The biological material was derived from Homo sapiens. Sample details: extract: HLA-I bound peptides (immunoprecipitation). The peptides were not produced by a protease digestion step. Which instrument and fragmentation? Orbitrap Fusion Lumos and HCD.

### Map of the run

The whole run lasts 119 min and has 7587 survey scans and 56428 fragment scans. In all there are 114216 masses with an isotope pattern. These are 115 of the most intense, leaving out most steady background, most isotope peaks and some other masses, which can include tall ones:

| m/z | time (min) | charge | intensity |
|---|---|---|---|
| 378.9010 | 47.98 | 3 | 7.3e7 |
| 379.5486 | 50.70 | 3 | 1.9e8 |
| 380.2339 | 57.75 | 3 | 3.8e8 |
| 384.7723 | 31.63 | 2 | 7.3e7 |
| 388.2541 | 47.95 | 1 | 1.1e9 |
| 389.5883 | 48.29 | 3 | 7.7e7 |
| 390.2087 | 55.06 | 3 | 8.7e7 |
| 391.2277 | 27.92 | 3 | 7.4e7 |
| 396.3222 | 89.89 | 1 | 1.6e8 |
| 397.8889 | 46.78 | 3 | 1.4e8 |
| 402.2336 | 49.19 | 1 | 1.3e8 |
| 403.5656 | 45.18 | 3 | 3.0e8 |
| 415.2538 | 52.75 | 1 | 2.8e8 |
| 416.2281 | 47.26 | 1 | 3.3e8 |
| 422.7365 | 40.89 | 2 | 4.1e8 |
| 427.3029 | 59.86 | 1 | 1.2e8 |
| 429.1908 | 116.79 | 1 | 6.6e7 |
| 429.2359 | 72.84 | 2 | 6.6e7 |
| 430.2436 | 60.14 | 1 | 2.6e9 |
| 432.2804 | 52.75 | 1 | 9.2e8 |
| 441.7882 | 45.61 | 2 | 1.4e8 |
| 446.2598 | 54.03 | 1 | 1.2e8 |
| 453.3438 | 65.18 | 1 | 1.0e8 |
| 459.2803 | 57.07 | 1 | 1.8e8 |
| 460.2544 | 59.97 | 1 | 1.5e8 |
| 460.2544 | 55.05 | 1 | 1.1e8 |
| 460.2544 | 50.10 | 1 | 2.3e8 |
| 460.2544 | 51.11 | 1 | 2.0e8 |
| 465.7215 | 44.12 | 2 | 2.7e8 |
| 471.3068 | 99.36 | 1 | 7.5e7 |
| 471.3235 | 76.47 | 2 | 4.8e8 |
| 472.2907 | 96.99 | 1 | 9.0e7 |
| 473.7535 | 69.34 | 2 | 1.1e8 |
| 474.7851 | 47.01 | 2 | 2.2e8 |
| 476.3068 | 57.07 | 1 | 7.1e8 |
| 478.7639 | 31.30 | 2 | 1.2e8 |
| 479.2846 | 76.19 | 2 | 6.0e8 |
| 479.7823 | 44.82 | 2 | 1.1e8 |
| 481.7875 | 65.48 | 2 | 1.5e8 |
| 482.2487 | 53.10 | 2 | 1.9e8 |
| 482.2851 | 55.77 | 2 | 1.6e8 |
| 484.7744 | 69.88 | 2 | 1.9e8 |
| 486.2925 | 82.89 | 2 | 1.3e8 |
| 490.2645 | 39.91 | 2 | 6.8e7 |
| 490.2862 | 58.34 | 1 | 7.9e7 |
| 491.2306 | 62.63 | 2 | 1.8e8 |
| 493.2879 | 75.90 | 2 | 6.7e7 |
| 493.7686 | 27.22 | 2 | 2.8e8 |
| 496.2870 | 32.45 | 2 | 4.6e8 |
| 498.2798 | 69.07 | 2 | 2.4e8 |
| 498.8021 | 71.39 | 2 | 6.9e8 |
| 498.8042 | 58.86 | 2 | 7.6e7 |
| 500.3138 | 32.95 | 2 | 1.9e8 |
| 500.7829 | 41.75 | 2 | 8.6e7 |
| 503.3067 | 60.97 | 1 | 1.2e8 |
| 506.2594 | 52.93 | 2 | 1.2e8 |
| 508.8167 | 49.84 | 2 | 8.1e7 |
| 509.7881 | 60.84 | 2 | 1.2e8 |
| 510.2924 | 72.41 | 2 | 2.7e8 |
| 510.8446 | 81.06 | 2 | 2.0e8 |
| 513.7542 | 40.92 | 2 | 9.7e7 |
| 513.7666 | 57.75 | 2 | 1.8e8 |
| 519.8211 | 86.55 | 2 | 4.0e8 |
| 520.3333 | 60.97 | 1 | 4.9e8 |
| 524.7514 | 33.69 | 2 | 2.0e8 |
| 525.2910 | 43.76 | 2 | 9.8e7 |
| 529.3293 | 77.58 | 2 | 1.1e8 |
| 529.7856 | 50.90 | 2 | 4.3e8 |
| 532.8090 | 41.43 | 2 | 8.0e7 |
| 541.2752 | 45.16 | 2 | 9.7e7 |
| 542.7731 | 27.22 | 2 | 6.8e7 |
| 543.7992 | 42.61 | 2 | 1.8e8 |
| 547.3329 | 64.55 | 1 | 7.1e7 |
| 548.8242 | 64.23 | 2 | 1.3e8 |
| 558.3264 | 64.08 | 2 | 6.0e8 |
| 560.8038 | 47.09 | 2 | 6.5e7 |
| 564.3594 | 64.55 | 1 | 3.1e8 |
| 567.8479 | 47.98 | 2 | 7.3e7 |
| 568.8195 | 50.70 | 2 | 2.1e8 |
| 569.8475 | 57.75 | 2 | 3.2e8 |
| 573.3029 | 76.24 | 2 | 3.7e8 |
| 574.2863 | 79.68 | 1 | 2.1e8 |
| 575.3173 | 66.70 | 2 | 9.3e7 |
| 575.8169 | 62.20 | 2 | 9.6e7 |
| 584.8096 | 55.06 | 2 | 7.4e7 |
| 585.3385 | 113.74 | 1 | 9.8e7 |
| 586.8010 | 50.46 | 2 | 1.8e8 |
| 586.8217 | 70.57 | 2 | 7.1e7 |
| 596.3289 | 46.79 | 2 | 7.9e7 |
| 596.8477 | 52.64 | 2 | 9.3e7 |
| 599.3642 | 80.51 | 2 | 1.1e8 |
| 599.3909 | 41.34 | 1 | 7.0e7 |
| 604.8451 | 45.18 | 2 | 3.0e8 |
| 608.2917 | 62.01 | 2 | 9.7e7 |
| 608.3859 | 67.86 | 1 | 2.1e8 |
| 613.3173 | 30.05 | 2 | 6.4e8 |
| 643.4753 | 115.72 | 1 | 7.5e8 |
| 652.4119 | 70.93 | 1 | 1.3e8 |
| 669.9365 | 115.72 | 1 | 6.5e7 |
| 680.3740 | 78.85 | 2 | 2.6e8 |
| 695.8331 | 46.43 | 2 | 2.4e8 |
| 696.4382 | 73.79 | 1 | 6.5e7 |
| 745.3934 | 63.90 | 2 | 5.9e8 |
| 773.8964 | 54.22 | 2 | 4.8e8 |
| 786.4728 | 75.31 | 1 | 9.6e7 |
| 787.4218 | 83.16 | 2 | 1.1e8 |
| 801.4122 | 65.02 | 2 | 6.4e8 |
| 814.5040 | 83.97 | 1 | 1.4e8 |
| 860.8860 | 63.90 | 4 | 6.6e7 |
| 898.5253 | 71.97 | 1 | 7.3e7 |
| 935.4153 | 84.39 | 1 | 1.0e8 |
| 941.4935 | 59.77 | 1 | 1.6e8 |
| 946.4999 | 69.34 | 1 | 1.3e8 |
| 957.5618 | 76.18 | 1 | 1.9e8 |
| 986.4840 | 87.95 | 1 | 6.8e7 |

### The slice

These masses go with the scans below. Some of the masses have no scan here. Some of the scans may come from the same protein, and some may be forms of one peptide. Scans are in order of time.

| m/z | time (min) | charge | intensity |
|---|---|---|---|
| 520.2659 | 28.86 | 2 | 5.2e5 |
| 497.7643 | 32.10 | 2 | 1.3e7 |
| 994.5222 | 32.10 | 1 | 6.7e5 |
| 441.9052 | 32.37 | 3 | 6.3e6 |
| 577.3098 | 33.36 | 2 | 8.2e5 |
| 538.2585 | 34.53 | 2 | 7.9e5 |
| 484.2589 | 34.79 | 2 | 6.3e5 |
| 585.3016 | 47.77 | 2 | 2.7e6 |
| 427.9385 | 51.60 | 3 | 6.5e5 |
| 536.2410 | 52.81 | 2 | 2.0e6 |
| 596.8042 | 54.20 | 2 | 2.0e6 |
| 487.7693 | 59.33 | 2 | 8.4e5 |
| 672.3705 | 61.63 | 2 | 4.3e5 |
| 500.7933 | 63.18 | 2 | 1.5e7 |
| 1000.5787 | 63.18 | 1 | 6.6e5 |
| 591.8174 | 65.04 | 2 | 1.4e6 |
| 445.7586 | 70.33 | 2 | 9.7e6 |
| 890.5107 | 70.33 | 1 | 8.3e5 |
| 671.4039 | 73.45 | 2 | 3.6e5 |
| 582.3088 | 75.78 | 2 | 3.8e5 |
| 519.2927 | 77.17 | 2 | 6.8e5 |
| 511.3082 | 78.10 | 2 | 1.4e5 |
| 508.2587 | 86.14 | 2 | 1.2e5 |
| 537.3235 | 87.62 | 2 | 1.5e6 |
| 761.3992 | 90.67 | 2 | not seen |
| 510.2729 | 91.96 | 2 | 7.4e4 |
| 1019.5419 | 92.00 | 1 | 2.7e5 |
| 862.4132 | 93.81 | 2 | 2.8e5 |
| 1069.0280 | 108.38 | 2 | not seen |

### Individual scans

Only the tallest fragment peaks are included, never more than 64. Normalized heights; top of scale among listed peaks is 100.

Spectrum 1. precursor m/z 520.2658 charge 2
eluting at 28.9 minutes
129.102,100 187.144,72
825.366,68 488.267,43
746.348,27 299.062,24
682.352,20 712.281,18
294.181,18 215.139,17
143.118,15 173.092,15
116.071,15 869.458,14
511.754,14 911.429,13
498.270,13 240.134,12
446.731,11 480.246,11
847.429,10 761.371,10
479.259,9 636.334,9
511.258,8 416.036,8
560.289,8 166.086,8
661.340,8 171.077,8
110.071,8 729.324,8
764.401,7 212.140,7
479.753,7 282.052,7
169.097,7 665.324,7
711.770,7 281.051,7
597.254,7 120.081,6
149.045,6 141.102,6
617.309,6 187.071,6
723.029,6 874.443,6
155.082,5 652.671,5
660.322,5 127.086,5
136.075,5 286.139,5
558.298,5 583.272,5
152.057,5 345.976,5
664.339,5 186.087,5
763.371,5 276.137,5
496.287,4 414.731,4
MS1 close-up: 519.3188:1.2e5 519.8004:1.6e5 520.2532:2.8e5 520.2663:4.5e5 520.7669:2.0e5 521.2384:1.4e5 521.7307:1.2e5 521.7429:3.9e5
Annotated peaks: 166.09 y1 +F, 294.18 y2 +K, 480.25 y4 +GE, 636.33 y6 +GV, 764.40 y7 +Q, 911.43 y8 +M[+15.9949], 276.14 b2 +KM[+15.9949], 560.29 b5 +QGV, 617.31 b6 +G, 746.35 b7 +E, 874.44 b8 +K, 847.43 y8-64, 212.14 b2-64, 496.29 b5-64, 682.35 b7-64, 729.32 b7-17, 488.27 parent-64^2+, 511.26 parent-18^2+, 511.75 parent-17^2+, 120.08 imm. F
Top hit: KM[+15.9949]QGVGEKF
P(correct): 0.99
Lower-ranked matches: n/a
From: Ubiquitin carboxyl-terminal hydrolase 22 (USP22, Q9UPT9)

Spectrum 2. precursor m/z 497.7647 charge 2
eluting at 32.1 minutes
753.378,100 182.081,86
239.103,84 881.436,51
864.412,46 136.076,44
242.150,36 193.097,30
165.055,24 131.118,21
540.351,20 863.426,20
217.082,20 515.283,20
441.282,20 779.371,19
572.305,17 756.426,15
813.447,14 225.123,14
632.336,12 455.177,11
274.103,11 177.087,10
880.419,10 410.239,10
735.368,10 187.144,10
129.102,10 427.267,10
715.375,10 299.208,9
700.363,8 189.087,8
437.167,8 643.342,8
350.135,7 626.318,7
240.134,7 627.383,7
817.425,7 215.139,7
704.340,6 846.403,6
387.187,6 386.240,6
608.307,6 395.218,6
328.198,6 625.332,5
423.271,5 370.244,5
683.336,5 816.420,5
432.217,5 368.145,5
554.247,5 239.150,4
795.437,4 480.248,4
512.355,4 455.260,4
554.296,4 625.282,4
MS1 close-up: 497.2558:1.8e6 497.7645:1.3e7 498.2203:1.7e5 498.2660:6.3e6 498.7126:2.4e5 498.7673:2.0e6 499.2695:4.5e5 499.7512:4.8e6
Annotated peaks: 182.08 y1 +Y, 239.10 y2 +G, 368.15 y3 +E, 455.18 y4 +S, 554.25 y5 +V, 625.28 y6 +A, 753.38 y7 +K, 881.44 y8 +Q, 242.15 b2 +IQ, 370.24 b3 +K, 441.28 b4 +A, 540.35 b5 +V, 627.38 b6 +S, 756.43 b7 +E, 813.45 b8 +G, 350.14 y3-18, 437.17 y4-18, 735.37 y7-18, 863.43 y8-18, 864.41 y8-17, 432.22 y8-18^2+, 225.12 b2-17, 423.27 b4-18, 795.44 b8-18, 512.36 a5, 189.09 int(SE-28), 217.08 int(SE), 274.10 int(SEG), 299.21 int(KAV), 328.20 int(QKA), 386.24 int(KAVS), 387.19 int(AVSE), 427.27 int(QKAV), 136.08 imm. Y
Top hit: IQKAVSEGY
P(correct): 0.99
Lower-ranked matches: n/a
From: Cytidine deaminase (CDA, P32320)

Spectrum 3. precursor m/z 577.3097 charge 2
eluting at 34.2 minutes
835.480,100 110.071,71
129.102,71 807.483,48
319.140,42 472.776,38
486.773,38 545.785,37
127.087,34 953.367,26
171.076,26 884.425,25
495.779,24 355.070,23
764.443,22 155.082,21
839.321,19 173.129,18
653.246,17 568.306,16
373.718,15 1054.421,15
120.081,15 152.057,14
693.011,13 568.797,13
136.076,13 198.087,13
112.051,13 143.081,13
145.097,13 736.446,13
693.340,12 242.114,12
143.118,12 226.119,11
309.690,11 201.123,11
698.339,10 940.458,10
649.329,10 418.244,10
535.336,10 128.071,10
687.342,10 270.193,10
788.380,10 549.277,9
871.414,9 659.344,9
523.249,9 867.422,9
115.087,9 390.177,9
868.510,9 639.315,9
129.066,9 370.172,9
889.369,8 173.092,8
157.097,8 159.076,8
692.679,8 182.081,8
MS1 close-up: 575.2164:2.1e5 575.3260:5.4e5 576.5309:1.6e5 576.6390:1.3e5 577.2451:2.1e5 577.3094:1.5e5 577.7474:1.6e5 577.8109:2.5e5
Annotated peaks: 182.08 y1 +Y, 319.14 y2 +H, 390.18 y3 +A, 884.43 y8, 270.19 b2 +RL, 535.34 b5 +PPA, 764.44 b7 +TQ, 835.48 b8 +A, 418.24 b8^2+, 486.77 b9^2+ +H, 309.69 b6-18^2+, 373.72 b7-18^2+, 736.45 a7, 807.48 a8, 568.31 parent-18^2+, 568.80 parent-17^2+, 110.07 imm. H, 136.08 imm. Y
Top hit: RLPPATQAHY
P(correct): 0.99
Lower-ranked matches: n/a
From: Retinol dehydrogenase 5 (RDH5, Q92781)

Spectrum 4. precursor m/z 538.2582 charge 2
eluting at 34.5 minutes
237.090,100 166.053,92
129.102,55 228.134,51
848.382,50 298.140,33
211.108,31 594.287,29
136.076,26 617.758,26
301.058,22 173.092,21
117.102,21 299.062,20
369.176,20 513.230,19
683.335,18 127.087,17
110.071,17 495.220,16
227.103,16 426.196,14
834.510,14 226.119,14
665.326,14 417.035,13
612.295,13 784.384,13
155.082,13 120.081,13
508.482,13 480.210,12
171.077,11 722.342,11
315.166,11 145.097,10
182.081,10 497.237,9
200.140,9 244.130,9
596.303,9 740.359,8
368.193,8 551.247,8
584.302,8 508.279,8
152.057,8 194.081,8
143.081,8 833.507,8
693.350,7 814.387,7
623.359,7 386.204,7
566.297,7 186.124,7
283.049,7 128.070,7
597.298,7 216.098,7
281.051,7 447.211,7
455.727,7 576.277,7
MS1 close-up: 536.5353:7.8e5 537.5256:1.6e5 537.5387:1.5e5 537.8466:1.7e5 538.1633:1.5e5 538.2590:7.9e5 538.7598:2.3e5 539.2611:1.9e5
Annotated peaks: 166.05 y1 +M[+15.9949], 237.09 y2 +A, 480.21 y5 +GSV, 551.25 y6 +A, 848.38 y9 +PEA, 228.13 b2 +VQ, 596.30 b6, 740.36 b8 +GS, 173.09 y2-64, 784.38 y9-64, 211.11 b2-17, 722.34 b8-18, 200.14 a2, 216.10 int(AGS), 226.12 int(GSV-18), 244.13 int(GSV), 298.14 int(PEA), 315.17 int(AGSV), 369.18 int(PEAA), 426.20 int(QPEA), 513.23 int(PEAAGS)
Top hit: VQPEAAGSVAM[+15.9949]
P(correct): 0.99
Lower-ranked matches: n/a
From: Serine/threonine-protein phosphatase 6 regulatory subunit 3 (PPP6R3, Q5H9R7)

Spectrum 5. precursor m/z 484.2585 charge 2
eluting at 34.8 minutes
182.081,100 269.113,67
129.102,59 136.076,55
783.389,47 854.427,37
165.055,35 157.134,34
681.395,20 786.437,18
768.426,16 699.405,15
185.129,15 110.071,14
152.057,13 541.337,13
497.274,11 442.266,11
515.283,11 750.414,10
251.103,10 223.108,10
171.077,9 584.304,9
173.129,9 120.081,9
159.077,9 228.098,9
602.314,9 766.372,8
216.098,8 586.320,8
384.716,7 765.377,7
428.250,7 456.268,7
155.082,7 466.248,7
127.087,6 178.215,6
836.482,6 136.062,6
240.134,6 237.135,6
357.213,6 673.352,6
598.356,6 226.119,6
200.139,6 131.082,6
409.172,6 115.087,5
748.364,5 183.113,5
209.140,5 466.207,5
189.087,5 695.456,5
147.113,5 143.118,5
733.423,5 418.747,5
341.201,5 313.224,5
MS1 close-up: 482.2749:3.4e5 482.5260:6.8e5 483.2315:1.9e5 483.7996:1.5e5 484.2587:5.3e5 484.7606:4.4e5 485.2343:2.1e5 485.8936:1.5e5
Annotated peaks: 182.08 y1 +Y, 269.11 y2 +S, 783.39 y7, 854.43 y8 +A, 185.13 b2 +LA, 313.22 b3 +K, 442.27 b4 +E, 541.34 b5 +V, 598.36 b6 +G, 699.41 b7 +T, 786.44 b8 +S, 251.10 y2-18, 409.17 y4-18, 765.38 y7-18, 681.40 b7-18, 341.20 b7-18^2+, 768.43 b8-18, 384.72 b8-18^2+, 157.13 a2, 131.08 int(GT-28), 159.08 int(GT), 171.08 int(TS-18), 189.09 int(TS), 200.14 int(AK), 357.21 int(KEV), 428.25 int(AKEV), 136.08 imm. Y
Top hit: LAKEVGTSY
P(correct): 0.99
Lower-ranked matches: n/a
From: Glycerol kinase 3 (GK3, Q14409) (or a close relative)

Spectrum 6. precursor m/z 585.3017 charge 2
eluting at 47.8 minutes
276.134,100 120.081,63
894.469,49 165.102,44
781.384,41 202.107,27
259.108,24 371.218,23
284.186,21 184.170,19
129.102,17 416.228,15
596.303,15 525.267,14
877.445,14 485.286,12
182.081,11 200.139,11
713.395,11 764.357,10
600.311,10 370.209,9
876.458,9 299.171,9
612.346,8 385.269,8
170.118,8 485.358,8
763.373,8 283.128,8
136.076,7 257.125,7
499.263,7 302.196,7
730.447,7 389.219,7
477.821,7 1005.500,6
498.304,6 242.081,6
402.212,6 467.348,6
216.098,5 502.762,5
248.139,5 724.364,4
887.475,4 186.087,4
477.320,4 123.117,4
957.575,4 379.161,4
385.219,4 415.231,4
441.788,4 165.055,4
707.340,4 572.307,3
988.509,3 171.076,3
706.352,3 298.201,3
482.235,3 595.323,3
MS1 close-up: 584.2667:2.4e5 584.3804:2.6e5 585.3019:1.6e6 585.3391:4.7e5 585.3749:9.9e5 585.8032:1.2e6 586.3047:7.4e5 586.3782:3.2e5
Annotated peaks: 182.08 y1 +Y, 283.13 y2 +T, 525.27 y4 +KN, 596.30 y5 +A, 724.36 y6 +Q, 781.38 y7 +G, 894.47 y8 +I, 276.13 b2 +FQ, 389.22 b3 +I, 887.48 b8, 379.16 y3-18, 706.35 y6-18, 707.34 y6-17, 763.37 y7-18, 764.36 y7-17, 876.46 y8-18, 877.45 y8-17, 1005.50 y9-17, 502.76 y9-18^2+, 259.11 b2-17, 248.14 a2, 186.09 int(GQ), 200.14 int(AK), 216.10 int(NT), 257.13 int(GQA), 299.17 int(QIG), 370.21 int(IGQA), 385.22 int(GQAK), 415.23 int(AKNT), 120.08 imm. F, 136.08 imm. Y
Top hit: FQIGQAKNTY
P(correct): 0.99
Lower-ranked matches: n/a
From: Glycerol kinase 3 (GK3, Q14409) (or a close relative)

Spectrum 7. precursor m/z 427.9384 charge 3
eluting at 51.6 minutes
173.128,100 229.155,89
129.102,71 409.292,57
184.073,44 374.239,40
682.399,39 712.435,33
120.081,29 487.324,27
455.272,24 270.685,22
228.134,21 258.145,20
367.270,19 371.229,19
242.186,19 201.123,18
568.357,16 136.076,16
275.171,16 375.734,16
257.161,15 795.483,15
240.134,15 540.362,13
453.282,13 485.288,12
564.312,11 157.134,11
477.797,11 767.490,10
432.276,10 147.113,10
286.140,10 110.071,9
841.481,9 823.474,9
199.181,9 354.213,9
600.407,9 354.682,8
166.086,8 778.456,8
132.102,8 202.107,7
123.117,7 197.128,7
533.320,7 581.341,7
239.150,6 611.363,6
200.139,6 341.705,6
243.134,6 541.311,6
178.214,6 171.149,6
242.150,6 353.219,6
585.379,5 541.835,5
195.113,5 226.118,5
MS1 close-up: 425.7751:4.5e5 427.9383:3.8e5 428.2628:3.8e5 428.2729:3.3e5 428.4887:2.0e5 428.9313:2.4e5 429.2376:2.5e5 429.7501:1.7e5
Annotated peaks: 147.11 y1 +K, 275.17 y2 +Q, 374.24 y3 +V, 487.32 y4 +I, 600.41 y5 +L, 455.27 b4, 568.36 b5 +I, 682.40 b6 +N, 341.71 b6^2+, 795.48 b7 +L, 129.10 y1-18, 257.16 y2-18, 258.15 y2-17, 778.46 b7-17, 157.13 a2, 540.36 a5, 767.49 a7
Top hit: ALRNINLIVQK
P(correct): 0.99
Lower-ranked matches: n/a
From: AP-1 complex subunit beta-1 (AP1B1, Q10567) (or a close relative)

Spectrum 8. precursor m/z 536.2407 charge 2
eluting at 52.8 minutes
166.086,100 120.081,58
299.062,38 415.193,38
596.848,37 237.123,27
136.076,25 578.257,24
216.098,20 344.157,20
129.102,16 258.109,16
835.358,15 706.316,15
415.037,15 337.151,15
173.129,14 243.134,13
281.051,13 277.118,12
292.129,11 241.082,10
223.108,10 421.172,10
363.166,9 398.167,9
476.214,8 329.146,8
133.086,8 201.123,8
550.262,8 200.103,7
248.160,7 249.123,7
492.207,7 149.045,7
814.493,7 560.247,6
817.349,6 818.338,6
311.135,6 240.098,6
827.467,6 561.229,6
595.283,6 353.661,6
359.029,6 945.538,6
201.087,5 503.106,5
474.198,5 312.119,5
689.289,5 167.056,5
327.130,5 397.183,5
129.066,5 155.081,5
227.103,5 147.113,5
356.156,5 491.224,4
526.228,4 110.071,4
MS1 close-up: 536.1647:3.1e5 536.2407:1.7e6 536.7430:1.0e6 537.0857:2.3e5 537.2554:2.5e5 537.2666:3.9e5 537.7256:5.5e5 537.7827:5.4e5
Annotated peaks: 166.09 y1 +F, 237.12 y2 +A, 216.10 b2 +SQ, 344.16 b3 +Q, 415.19 b4 +A, 578.26 b5 +Y, 706.32 b6 +Q, 835.36 b7 +E, 476.21 y4-18, 327.13 b3-17, 397.18 b4-18, 398.17 b4-17, 560.25 b5-18, 561.23 b5-17, 689.29 b6-17, 817.35 b7-18, 818.34 b7-17, 550.26 a5, 200.10 int(QA), 201.09 int(EA), 240.10 int(QE-18), 258.11 int(QE), 292.13 int(YQ), 311.14 int(QEA-18), 329.15 int(QEA), 363.17 int(QAY), 421.17 int(YQE), 491.22 int(QQAY), 492.21 int(AYQE), 120.08 imm. F, 136.08 imm. Y
Top hit: SQQAYQEAF
P(correct): 0.95
Lower-ranked matches: QSQAYQEAF [0.05]
Two adjacent residues could be the other way round.
From: 14-3-3 protein zeta/delta (YWHAZ, P63104) (or a close relative)

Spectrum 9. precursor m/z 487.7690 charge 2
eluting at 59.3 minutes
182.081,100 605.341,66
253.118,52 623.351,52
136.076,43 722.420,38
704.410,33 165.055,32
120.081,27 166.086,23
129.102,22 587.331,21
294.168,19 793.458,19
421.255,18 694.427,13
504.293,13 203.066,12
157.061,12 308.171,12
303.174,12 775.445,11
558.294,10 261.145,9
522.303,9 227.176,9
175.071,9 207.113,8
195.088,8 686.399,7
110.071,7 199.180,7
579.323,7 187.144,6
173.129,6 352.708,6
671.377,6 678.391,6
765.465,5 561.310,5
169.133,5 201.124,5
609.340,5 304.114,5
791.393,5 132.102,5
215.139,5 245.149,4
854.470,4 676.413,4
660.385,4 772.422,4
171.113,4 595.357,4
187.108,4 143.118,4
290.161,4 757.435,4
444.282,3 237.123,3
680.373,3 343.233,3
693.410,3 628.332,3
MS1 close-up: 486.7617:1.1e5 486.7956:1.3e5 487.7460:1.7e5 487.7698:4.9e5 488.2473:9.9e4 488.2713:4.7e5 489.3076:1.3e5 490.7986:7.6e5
Annotated peaks: 182.08 y1 +Y, 253.12 y2 +A, 195.09 b2 +HG, 308.17 b3 +L, 421.26 b4 +L, 522.30 b5 +T, 623.35 b6 +T, 722.42 b7 +V, 793.46 b8 +A, 290.16 b3-18, 504.29 b5-18, 605.34 b6-18, 303.17 b6-18^2+, 704.41 b7-18, 352.71 b7-18^2+, 775.45 b8-18, 595.36 a6, 694.43 a7, 765.47 a8, 143.12 int(GL-28), 171.11 int(GL), 173.13 int(TV-28), 187.14 int(LT-28), 199.18 int(LL-28), 201.12 int(TV), 215.14 int(LT), 227.18 int(LL), 110.07 imm. H, 136.08 imm. Y
Top hit: HGLLTTVAY
P(correct): 0.99
Lower-ranked matches: n/a
From: Glycerol kinase 3 (GK3, Q14409) (or a close relative)
Likely co-fragmented peptide: SDTLKTYF, charge 2, m/z 487.75; its peaks: 166.09 y1, 203.07 b2, 304.11 b3, 558.29 y4, 671.38 y5, 772.42 y6

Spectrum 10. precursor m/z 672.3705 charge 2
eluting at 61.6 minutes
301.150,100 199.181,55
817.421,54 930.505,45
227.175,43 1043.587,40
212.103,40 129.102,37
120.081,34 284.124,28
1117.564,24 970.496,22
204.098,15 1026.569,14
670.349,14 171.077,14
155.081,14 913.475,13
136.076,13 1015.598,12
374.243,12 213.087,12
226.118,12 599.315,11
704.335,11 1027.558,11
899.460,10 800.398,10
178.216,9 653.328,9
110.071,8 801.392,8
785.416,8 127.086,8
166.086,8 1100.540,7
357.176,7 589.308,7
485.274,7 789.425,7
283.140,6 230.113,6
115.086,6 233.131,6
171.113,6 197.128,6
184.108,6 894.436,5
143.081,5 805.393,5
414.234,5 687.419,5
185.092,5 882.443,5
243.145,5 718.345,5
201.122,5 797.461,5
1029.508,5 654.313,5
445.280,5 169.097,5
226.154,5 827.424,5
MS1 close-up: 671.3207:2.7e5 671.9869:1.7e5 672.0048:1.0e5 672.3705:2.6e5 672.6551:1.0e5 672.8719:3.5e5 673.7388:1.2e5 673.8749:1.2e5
Annotated peaks: 204.10 y2 +NA, 301.15 y3 +P, 414.23 y4 +L, 785.42 y7 +KQD, 899.46 y8 +N, 970.50 y9 +A, 1117.56 y10 +F, 227.18 b2 +LL, 374.24 b3 +F, 445.28 b4 +A, 687.42 b6 +NK, 930.51 b8 +QD, 1043.59 b9 +L, 283.14 y3-18, 284.12 y3-17, 1100.54 y10-17, 797.46 b7-18, 913.48 b8-17, 1026.57 b9-17, 199.18 a2, 1015.60 a9, 184.11 int(PN-28), 212.10 int(PN), 243.15 int(NK), 357.18 int(QDL), 485.27 int(KQDL), 120.08 imm. F
Top hit: LLFANKQDLPNA
P(correct): 0.99
Lower-ranked matches: n/a
From: ADP-ribosylation factor 4 (ARF4, P18085)

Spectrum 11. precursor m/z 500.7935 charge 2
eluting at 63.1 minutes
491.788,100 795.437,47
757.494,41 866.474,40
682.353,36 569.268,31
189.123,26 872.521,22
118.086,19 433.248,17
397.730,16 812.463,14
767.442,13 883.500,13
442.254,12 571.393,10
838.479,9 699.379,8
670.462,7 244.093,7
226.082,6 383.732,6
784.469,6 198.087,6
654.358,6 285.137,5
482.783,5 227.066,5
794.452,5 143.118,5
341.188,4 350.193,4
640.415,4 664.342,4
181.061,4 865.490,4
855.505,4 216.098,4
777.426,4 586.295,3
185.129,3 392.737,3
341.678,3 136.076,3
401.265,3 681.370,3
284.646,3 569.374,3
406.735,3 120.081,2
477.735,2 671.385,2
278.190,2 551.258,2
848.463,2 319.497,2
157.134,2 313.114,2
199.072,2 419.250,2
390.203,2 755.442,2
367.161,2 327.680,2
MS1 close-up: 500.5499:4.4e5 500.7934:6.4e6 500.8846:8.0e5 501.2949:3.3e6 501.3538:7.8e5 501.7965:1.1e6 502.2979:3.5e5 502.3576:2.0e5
Annotated peaks: 118.09 y1 +V, 189.12 y2 +A, 571.39 y5 +RLL, 670.46 y6 +V, 757.49 y7 +S, 872.52 y8 +D, 244.09 b2 +QD, 586.30 b5 +SVR, 699.38 b6 +L, 350.19 b6^2+, 812.46 b7 +L, 406.74 b7^2+, 883.50 b8 +A, 442.25 b8^2+, 226.08 b2-18, 227.07 b2-17, 313.11 b3-18, 569.27 b5-17, 284.65 b5-18^2+, 285.14 b5-17^2+, 681.37 b6-18, 682.35 b6-17, 341.19 b6-18^2+, 341.68 b6-17^2+, 794.45 b7-18, 795.44 b7-17, 397.73 b7-18^2+, 865.49 b8-18, 866.47 b8-17, 433.25 b8-18^2+, 216.10 a2, 671.39 a6, 784.47 a7, 855.51 a8, 491.79 parent-18^2+, 157.13 int(LA-28), 185.13 int(LA)
Top hit: QDSVRLLAV
P(correct): 0.99
Lower-ranked matches: n/a
From: Serine/threonine-protein phosphatase 2A 65 kDa regulatory subunit A alpha isoform (PPP2R1A, P30153) (or a close relative)

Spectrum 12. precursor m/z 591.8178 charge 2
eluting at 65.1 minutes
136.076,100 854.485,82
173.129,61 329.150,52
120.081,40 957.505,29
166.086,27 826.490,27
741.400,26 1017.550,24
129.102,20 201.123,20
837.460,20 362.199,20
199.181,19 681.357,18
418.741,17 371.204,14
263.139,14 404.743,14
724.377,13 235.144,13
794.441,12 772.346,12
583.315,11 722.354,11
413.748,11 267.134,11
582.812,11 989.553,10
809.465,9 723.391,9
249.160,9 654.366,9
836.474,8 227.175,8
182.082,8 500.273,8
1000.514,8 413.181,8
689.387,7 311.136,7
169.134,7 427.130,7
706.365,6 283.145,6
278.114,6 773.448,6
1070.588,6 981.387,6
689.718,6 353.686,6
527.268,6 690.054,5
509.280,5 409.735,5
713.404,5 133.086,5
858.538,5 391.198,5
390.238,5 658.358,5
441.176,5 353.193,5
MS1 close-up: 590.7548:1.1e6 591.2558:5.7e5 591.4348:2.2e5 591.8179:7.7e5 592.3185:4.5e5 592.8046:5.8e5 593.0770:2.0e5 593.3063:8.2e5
Annotated peaks: 166.09 y1 +F, 329.15 y2 +Y, 654.37 b5, 741.40 b6 +S, 371.20 b6^2+, 854.49 b7 +L, 1017.55 b8 +Y, 509.28 b8^2+, 723.39 b6-18, 724.38 b6-17, 362.20 b6-18^2+, 836.47 b7-18, 837.46 b7-17, 418.74 b7-18^2+, 1000.51 b8-17, 500.27 b8-18^2+, 713.40 a6, 826.49 a7, 989.55 a8, 582.81 parent-18^2+, 173.13 int(SL-28), 201.12 int(SL), 120.08 imm. F, 136.08 imm. Y, 583.32 parent-18^2+ isotope
Top hit: QQRLQSLYF
P(correct): 0.99
Lower-ranked matches: n/a
From: Disheveled-associated activator of morphogenesis 1 (DAAM1, Q9Y4D1)

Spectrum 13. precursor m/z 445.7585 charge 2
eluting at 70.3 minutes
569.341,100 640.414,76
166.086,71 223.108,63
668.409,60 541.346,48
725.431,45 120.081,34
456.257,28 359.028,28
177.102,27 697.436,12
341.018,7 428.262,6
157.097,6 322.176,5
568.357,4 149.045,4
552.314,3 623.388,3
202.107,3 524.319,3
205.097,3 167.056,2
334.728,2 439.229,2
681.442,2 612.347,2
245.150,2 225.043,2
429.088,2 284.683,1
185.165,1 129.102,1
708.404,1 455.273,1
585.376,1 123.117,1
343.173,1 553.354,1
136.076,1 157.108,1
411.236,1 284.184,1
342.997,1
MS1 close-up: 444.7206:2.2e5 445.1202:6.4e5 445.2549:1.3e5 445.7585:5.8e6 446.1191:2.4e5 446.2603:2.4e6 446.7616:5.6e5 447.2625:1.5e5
Annotated peaks: 166.09 y1 +F, 223.11 y2 +G, 322.18 y3 +V, 343.17 b3 +REG, 456.26 b4 +L, 569.34 b5 +I, 668.41 b6 +V, 725.43 b7 +G, 205.10 y2-18, 439.23 b4-17, 552.31 b5-17, 708.40 b7-17, 428.26 a4, 541.35 a5, 640.41 a6, 697.44 a7, 129.10 int(VG-28), 157.10 int(VG), 120.08 imm. F
Top hit: REGLIVGF
P(correct): 0.99
Lower-ranked matches: n/a
From: Vacuolar protein sorting-associated protein 51 homolog (VPS51, Q9UID3)

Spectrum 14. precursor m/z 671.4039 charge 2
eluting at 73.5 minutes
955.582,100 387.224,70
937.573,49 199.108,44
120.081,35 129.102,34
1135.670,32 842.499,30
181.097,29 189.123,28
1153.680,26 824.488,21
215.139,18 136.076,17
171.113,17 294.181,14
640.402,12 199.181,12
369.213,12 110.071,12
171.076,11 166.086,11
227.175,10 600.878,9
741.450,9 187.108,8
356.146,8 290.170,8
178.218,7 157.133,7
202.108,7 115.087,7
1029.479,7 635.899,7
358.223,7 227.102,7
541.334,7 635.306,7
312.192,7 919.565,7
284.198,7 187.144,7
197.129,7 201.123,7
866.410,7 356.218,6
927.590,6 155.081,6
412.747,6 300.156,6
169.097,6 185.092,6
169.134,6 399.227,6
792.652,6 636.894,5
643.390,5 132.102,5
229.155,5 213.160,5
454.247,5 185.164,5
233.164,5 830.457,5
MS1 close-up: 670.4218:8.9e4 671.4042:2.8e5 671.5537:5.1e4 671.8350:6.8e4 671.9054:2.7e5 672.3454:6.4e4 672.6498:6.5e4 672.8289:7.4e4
Annotated peaks: 189.12 y2 +IG, 290.17 y3 +T, 387.22 y4 +P, 541.33 b5, 640.40 b6 +V, 741.45 b7 +T, 842.50 b8 +T, 955.58 b9 +I, 1153.68 b11 +PT, 171.11 y2-18, 369.21 y4-18, 312.19 b6-17^2+, 824.49 b8-18, 412.75 b8-18^2+, 937.57 b9-18, 1135.67 b11-18, 927.59 a9, 181.10 int(PT-18), 185.16 int(IV-28), 187.14 int(TI-28), 197.13 int(TI-18), 199.11 int(PT), 201.12 int(VT), 213.16 int(IV), 215.14 int(TI), 300.16 int(LGE)
Top hit: KLGEIVTTIPTIG
P(correct): 0.99
Lower-ranked matches: n/a
From: ADP-ribosylation factor 4 (ARF4, P18085) (or a close relative)

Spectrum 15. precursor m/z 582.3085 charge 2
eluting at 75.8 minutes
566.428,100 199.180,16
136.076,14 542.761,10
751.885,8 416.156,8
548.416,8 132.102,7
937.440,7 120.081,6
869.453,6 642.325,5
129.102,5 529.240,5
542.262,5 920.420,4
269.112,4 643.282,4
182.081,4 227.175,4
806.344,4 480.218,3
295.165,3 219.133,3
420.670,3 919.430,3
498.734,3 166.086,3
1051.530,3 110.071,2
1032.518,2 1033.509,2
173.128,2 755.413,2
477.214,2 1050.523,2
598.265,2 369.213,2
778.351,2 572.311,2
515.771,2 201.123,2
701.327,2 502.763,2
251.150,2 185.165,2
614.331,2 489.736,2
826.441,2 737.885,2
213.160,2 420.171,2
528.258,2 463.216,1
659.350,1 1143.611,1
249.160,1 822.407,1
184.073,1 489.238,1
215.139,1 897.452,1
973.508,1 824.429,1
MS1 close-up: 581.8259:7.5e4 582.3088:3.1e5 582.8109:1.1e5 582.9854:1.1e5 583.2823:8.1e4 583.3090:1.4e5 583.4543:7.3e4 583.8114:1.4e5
Annotated peaks: 132.10 y1 +L, 295.17 y2 +Y, 659.35 y5 +HLN, 822.41 y6 +Y, 937.44 y7 +D, 1050.52 y8 +L, 227.18 b2 +LL, 642.33 b5 +DYH, 755.41 b6 +L, 869.45 b7 +N, 1032.52 b8 +Y, 919.43 y7-18, 920.42 y7-17, 1033.51 y8-17, 199.18 a2, 614.33 a5, 416.16 int(DYH), 528.26 int(YHLN), 529.24 int(LDYH), 110.07 imm. H, 136.08 imm. Y, 1051.53 y8 isotope
Top hit: LLDYHLNYL
P(correct): 0.99
Lower-ranked matches: n/a
From: Fragile X messenger ribonucleoprotein 1 (FMR1, Q06787)

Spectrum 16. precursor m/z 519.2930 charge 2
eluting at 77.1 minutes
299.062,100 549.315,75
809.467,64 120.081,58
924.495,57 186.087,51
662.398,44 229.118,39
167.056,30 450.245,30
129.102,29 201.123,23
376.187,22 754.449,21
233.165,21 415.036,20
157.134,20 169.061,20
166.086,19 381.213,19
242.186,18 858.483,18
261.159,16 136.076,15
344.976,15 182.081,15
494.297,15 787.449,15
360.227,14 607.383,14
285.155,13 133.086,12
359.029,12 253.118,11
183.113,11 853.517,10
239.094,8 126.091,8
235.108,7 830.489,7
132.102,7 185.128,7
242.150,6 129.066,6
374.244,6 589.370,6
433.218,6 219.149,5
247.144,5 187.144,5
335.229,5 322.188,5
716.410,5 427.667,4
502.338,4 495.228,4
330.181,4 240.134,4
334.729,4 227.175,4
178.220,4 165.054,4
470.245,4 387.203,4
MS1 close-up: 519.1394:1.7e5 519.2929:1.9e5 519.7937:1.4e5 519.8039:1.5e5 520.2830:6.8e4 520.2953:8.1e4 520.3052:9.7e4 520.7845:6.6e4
Annotated peaks: 166.09 y1 +F, 322.19 y2 +R, 450.25 y3 +Q, 549.32 y4 +V, 662.40 y5 +L, 809.47 y6 +F, 924.50 y7 +D, 229.12 b2 +ID, 376.19 b3 +F, 433.22 y3-17, 201.12 a2, 360.23 int(FLV), 120.08 imm. F
Top hit: IDFLVQRF
P(correct): 0.99
Lower-ranked matches: n/a
From: Phosphatidylinositol 4-kinase alpha (PI4KA, P42356) (or a close relative)
Likely co-fragmented peptide: GQVFLLKSF, charge 2, m/z 519.80; its peaks: 186.09 b2, 253.12 y2, 285.16 b3, 381.21 y3, 494.30 y4, 607.38 y5, 754.45 y6, 853.52 y7

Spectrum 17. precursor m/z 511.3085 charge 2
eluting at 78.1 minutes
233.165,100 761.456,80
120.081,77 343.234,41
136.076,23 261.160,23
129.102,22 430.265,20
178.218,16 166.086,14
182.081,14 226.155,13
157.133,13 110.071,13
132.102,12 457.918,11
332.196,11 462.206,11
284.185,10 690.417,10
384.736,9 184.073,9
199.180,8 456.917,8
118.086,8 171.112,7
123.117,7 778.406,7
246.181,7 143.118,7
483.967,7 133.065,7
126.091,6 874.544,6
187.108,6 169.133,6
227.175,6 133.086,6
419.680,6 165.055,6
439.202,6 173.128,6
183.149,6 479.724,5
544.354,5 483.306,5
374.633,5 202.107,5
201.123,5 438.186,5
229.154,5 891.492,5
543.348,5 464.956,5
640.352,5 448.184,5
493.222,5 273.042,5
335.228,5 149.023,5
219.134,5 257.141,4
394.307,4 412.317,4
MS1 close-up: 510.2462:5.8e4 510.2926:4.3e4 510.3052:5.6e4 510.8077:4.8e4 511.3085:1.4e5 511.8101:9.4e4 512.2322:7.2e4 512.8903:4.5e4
Annotated peaks: 118.09 y1 +V, 246.18 y2 +K, 343.23 y3 +P, 430.27 y4 +S, 543.35 y5 +L, 690.42 y6 +F, 761.46 y7 +A, 874.54 y8 +I, 261.16 b2 +FI, 332.20 b3 +A, 229.15 y2-17, 233.17 a2, 173.13 int(LS-28), 201.12 int(LS), 226.16 int(PK), 120.08 imm. F
Top hit: FIAFLSPKV
P(correct): 0.99
Lower-ranked matches: n/a
From: Protein RER1 (RER1, O15258)

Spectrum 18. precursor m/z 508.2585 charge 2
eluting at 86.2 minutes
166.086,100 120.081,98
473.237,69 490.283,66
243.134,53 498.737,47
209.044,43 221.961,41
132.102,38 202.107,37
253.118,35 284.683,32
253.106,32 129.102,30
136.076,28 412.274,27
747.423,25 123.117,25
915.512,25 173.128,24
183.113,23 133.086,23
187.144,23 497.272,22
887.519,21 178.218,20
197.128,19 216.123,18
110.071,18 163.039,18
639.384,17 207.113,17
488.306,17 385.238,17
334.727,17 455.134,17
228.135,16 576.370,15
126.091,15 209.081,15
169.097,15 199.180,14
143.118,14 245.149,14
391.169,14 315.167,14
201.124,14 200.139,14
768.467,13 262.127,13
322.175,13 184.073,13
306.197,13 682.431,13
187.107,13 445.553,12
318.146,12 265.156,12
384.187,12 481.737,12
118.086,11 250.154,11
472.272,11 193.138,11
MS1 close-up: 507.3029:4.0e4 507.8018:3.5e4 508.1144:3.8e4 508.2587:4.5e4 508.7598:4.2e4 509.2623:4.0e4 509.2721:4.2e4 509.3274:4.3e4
Annotated peaks: 166.09 y1 +F, 253.12 y2 +S, 228.14 b2 +QV, 315.17 b3 +S, 384.19 b4-18, 497.27 b5-18, 200.14 a2, 120.08 imm. F
Top hit: QVSSIFTSF
P(correct): 0.50
Lower-ranked matches: n/a
From: Alkyldihydroxyacetonephosphate synthase, peroxisomal (AGPS, O00116), if the peptide is right

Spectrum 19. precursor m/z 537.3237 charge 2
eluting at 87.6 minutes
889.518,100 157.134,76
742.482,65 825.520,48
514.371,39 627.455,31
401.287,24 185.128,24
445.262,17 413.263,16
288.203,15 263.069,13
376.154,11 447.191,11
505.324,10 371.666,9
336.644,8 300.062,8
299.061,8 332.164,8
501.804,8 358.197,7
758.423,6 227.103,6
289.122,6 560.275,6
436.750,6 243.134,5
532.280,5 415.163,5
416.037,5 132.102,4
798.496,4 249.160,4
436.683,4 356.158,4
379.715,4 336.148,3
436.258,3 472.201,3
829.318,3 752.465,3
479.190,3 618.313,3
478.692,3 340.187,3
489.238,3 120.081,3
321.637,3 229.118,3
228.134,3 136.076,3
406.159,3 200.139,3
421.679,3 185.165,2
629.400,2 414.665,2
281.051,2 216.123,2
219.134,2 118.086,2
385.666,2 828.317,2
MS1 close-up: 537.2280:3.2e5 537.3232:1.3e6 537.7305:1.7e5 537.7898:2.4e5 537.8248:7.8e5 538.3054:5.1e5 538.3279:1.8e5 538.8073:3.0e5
Annotated peaks: 132.10 y1 +L, 288.20 y2 +R, 401.29 y3 +L, 514.37 y4 +L, 627.46 y5 +L, 742.48 y6 +D, 889.52 y7 +M[+15.9949], 445.26 y7^2+, 501.80 y8^2+ +I, 185.13 b2 +AI, 332.16 b3 +M[+15.9949], 447.19 b4 +D, 560.28 b5 +L, 825.52 y7-64, 413.26 y7-64^2+, 436.26 y7-18^2+, 436.75 y7-17^2+, 157.13 a2, 532.28 a5, 505.32 parent-64^2+, 229.12 int(DL), 263.07 int(M[+15.9949]D), 376.15 int(IM[+15.9949]D), 489.24 int(IM[+15.9949]DL)
Top hit: AIM[+15.9949]DLLLRL
P(correct): 0.85
Lower-ranked matches: ALM[+15.9949]DLLLRL [0.15]
The sequence fits with Ile and with Leu.
From: Serine/threonine-protein phosphatase 6 regulatory subunit 3 (PPP6R3, Q5H9R7) (or a close relative)

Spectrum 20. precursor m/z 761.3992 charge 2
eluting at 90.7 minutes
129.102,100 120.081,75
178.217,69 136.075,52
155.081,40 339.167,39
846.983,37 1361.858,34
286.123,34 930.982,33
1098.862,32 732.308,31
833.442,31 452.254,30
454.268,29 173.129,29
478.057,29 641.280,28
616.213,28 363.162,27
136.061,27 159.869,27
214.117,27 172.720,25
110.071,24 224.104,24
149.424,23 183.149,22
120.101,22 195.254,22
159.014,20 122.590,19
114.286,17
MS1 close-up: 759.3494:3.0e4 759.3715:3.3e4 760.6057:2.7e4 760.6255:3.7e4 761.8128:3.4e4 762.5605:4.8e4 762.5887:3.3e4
Annotated peaks: none made
Top hit: unknown

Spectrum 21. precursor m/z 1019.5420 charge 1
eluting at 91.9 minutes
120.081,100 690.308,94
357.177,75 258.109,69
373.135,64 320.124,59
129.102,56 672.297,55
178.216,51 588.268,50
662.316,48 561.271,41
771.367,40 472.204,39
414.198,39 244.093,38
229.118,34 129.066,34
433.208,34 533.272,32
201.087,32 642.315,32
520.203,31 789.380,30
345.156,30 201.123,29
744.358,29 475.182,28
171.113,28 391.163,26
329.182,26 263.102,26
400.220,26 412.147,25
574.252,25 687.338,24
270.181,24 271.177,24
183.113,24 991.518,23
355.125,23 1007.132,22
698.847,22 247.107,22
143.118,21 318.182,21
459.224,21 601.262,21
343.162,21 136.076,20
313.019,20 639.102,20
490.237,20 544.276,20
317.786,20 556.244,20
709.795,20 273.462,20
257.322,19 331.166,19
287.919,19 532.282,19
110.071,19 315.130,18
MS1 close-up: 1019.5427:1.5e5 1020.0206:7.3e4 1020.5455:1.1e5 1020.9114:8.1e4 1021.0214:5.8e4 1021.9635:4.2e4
Annotated peaks: 171.11 b2 +GL, 318.18 b3 +F, 433.21 b4 +D, 490.24 b5 +G, 561.27 b6 +A, 690.31 b7 +E, 789.38 b8 +V, 672.30 b7-18, 771.37 b8-18, 143.12 a2, 533.27 a6, 662.32 a7, 244.09 int(DGA), 258.11 int(GAE), 320.12 int(FDG), 357.18 int(GAEV), 373.14 int(DGAE), 391.16 int(FDGA), 120.08 imm. F
Top hit: GLFDGAEVVL
P(correct): 0.99
Lower-ranked matches: n/a
From: Intermembrane lipid transfer protein VPS13D (VPS13D, Q5THJ4)

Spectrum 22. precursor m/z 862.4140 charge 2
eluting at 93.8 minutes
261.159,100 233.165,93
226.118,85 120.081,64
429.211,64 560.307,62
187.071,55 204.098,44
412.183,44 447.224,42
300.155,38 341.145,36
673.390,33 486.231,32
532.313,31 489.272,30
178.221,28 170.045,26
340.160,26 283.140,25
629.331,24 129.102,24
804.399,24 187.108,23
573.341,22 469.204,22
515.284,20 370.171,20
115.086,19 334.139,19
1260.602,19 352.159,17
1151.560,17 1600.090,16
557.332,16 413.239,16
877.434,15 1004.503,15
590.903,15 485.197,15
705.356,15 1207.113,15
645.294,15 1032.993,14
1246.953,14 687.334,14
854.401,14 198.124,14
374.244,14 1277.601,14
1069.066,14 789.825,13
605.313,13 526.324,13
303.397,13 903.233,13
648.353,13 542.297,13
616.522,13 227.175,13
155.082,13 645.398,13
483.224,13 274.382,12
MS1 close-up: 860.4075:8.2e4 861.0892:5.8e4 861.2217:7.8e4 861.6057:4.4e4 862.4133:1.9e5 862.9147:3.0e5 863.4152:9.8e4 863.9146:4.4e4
Annotated peaks: 204.10 y2 +NA, 429.21 y4 +PQ, 486.23 y5 +G, 261.16 b2 +FL, 374.24 b3 +L, 489.27 b4 +D, 560.31 b5 +A, 673.39 b6 +L, 1004.50 b9 +SED, 1151.56 b10 +F, 187.07 y2-17, 412.18 y4-17, 469.20 y5-17, 542.30 b5-18, 1277.60 b12-18, 233.17 a2, 532.31 a5, 645.40 a6, 155.08 int(GP), 198.12 int(PQ-28), 226.12 int(PQ), 227.18 int(LL), 283.14 int(GPQ), 300.16 int(LDA), 340.16 int(PQN), 370.17 int(SGPQ), 413.24 int(LLDA), 120.08 imm. F
Top hit: FLLDALSEDFSGPQNA
P(correct): 0.99
Lower-ranked matches: n/a
From: Calpastatin (CAST, P20810)

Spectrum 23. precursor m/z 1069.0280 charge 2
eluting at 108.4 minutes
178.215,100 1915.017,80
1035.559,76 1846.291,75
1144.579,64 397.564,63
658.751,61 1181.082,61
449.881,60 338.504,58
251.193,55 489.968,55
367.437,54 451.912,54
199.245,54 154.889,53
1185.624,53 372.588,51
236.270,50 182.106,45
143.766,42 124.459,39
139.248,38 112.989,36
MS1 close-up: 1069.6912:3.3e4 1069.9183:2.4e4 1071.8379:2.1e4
Annotated peaks: none made
Top hit: no reliable match

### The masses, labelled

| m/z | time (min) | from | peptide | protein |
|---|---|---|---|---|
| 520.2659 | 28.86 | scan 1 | KM[+15.9949]QGVGEKF | USP22 |
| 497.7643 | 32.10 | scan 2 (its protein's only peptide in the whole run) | IQKAVSEGY | CDA (rests on one peptide) |
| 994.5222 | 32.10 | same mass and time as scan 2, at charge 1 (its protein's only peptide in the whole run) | IQKAVSEGY | CDA (rests on one peptide) |
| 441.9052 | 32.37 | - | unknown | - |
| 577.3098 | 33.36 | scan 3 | RLPPATQAHY | RDH5 |
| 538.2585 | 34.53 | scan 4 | VQPEAAGSVAM[+15.9949] | PPP6R3 |
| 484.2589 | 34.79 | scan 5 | LAKEVGTSY | GK3 (or a close relative) |
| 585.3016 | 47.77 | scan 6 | FQIGQAKNTY | GK3 (or a close relative) |
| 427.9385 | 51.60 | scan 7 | ALRNINLIVQK | AP1B1 (or a close relative) |
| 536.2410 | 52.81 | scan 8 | SQQAYQEAF | YWHAZ (or a close relative) |
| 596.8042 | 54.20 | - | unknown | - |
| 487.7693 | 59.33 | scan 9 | HGLLTTVAY | GK3 (or a close relative) |
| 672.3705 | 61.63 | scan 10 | LLFANKQDLPNA | ARF4 |
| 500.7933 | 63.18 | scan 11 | QDSVRLLAV | PPP2R1A (or a close relative) |
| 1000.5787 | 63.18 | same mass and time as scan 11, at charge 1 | QDSVRLLAV | PPP2R1A (or a close relative) |
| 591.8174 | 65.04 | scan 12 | QQRLQSLYF | DAAM1 |
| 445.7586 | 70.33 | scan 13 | REGLIVGF | VPS51 |
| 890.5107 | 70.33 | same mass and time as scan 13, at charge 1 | REGLIVGF | VPS51 |
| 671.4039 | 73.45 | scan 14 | KLGEIVTTIPTIG | ARF4 (or a close relative) |
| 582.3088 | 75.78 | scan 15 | LLDYHLNYL | FMR1 |
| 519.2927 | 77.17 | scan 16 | IDFLVQRF | PI4KA (or a close relative) |
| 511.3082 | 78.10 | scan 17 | FIAFLSPKV | RER1 |
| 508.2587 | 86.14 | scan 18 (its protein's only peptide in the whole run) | QVSSIFTSF (uncertain) | AGPS, if the peptide is right (rests on one peptide) |
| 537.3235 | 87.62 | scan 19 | AIM[+15.9949]DLLLRL | PPP6R3 (or a close relative) |
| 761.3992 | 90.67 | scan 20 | unknown | - |
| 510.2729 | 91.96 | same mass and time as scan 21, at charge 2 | GLFDGAEVVL | VPS13D |
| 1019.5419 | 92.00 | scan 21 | GLFDGAEVVL | VPS13D |
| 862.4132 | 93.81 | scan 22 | FLLDALSEDFSGPQNA | CAST |
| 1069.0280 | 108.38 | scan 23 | unknown | - |

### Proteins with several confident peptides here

- Scans 4 and 19: 2 peptides of Serine/threonine-protein phosphatase 6 regulatory subunit 3 (PPP6R3, Q5H9R7). These scans cover residues 161-169 and 763-773 of its 873 residues. 1 of the peptides could also come from a close relative.
- Scans 5, 6 and 9: 3 peptides of Glycerol kinase 3 (GK3, Q14409). These scans cover residues 270-279, 298-306 and 348-356 of its 553 residues. Each could also come from a close relative.
- Scans 10 and 14: 2 peptides of ADP-ribosylation factor 4 (ARF4, P18085). These scans cover residues 38-50 and 122-133 of its 180 residues. 1 of the peptides could also come from a close relative.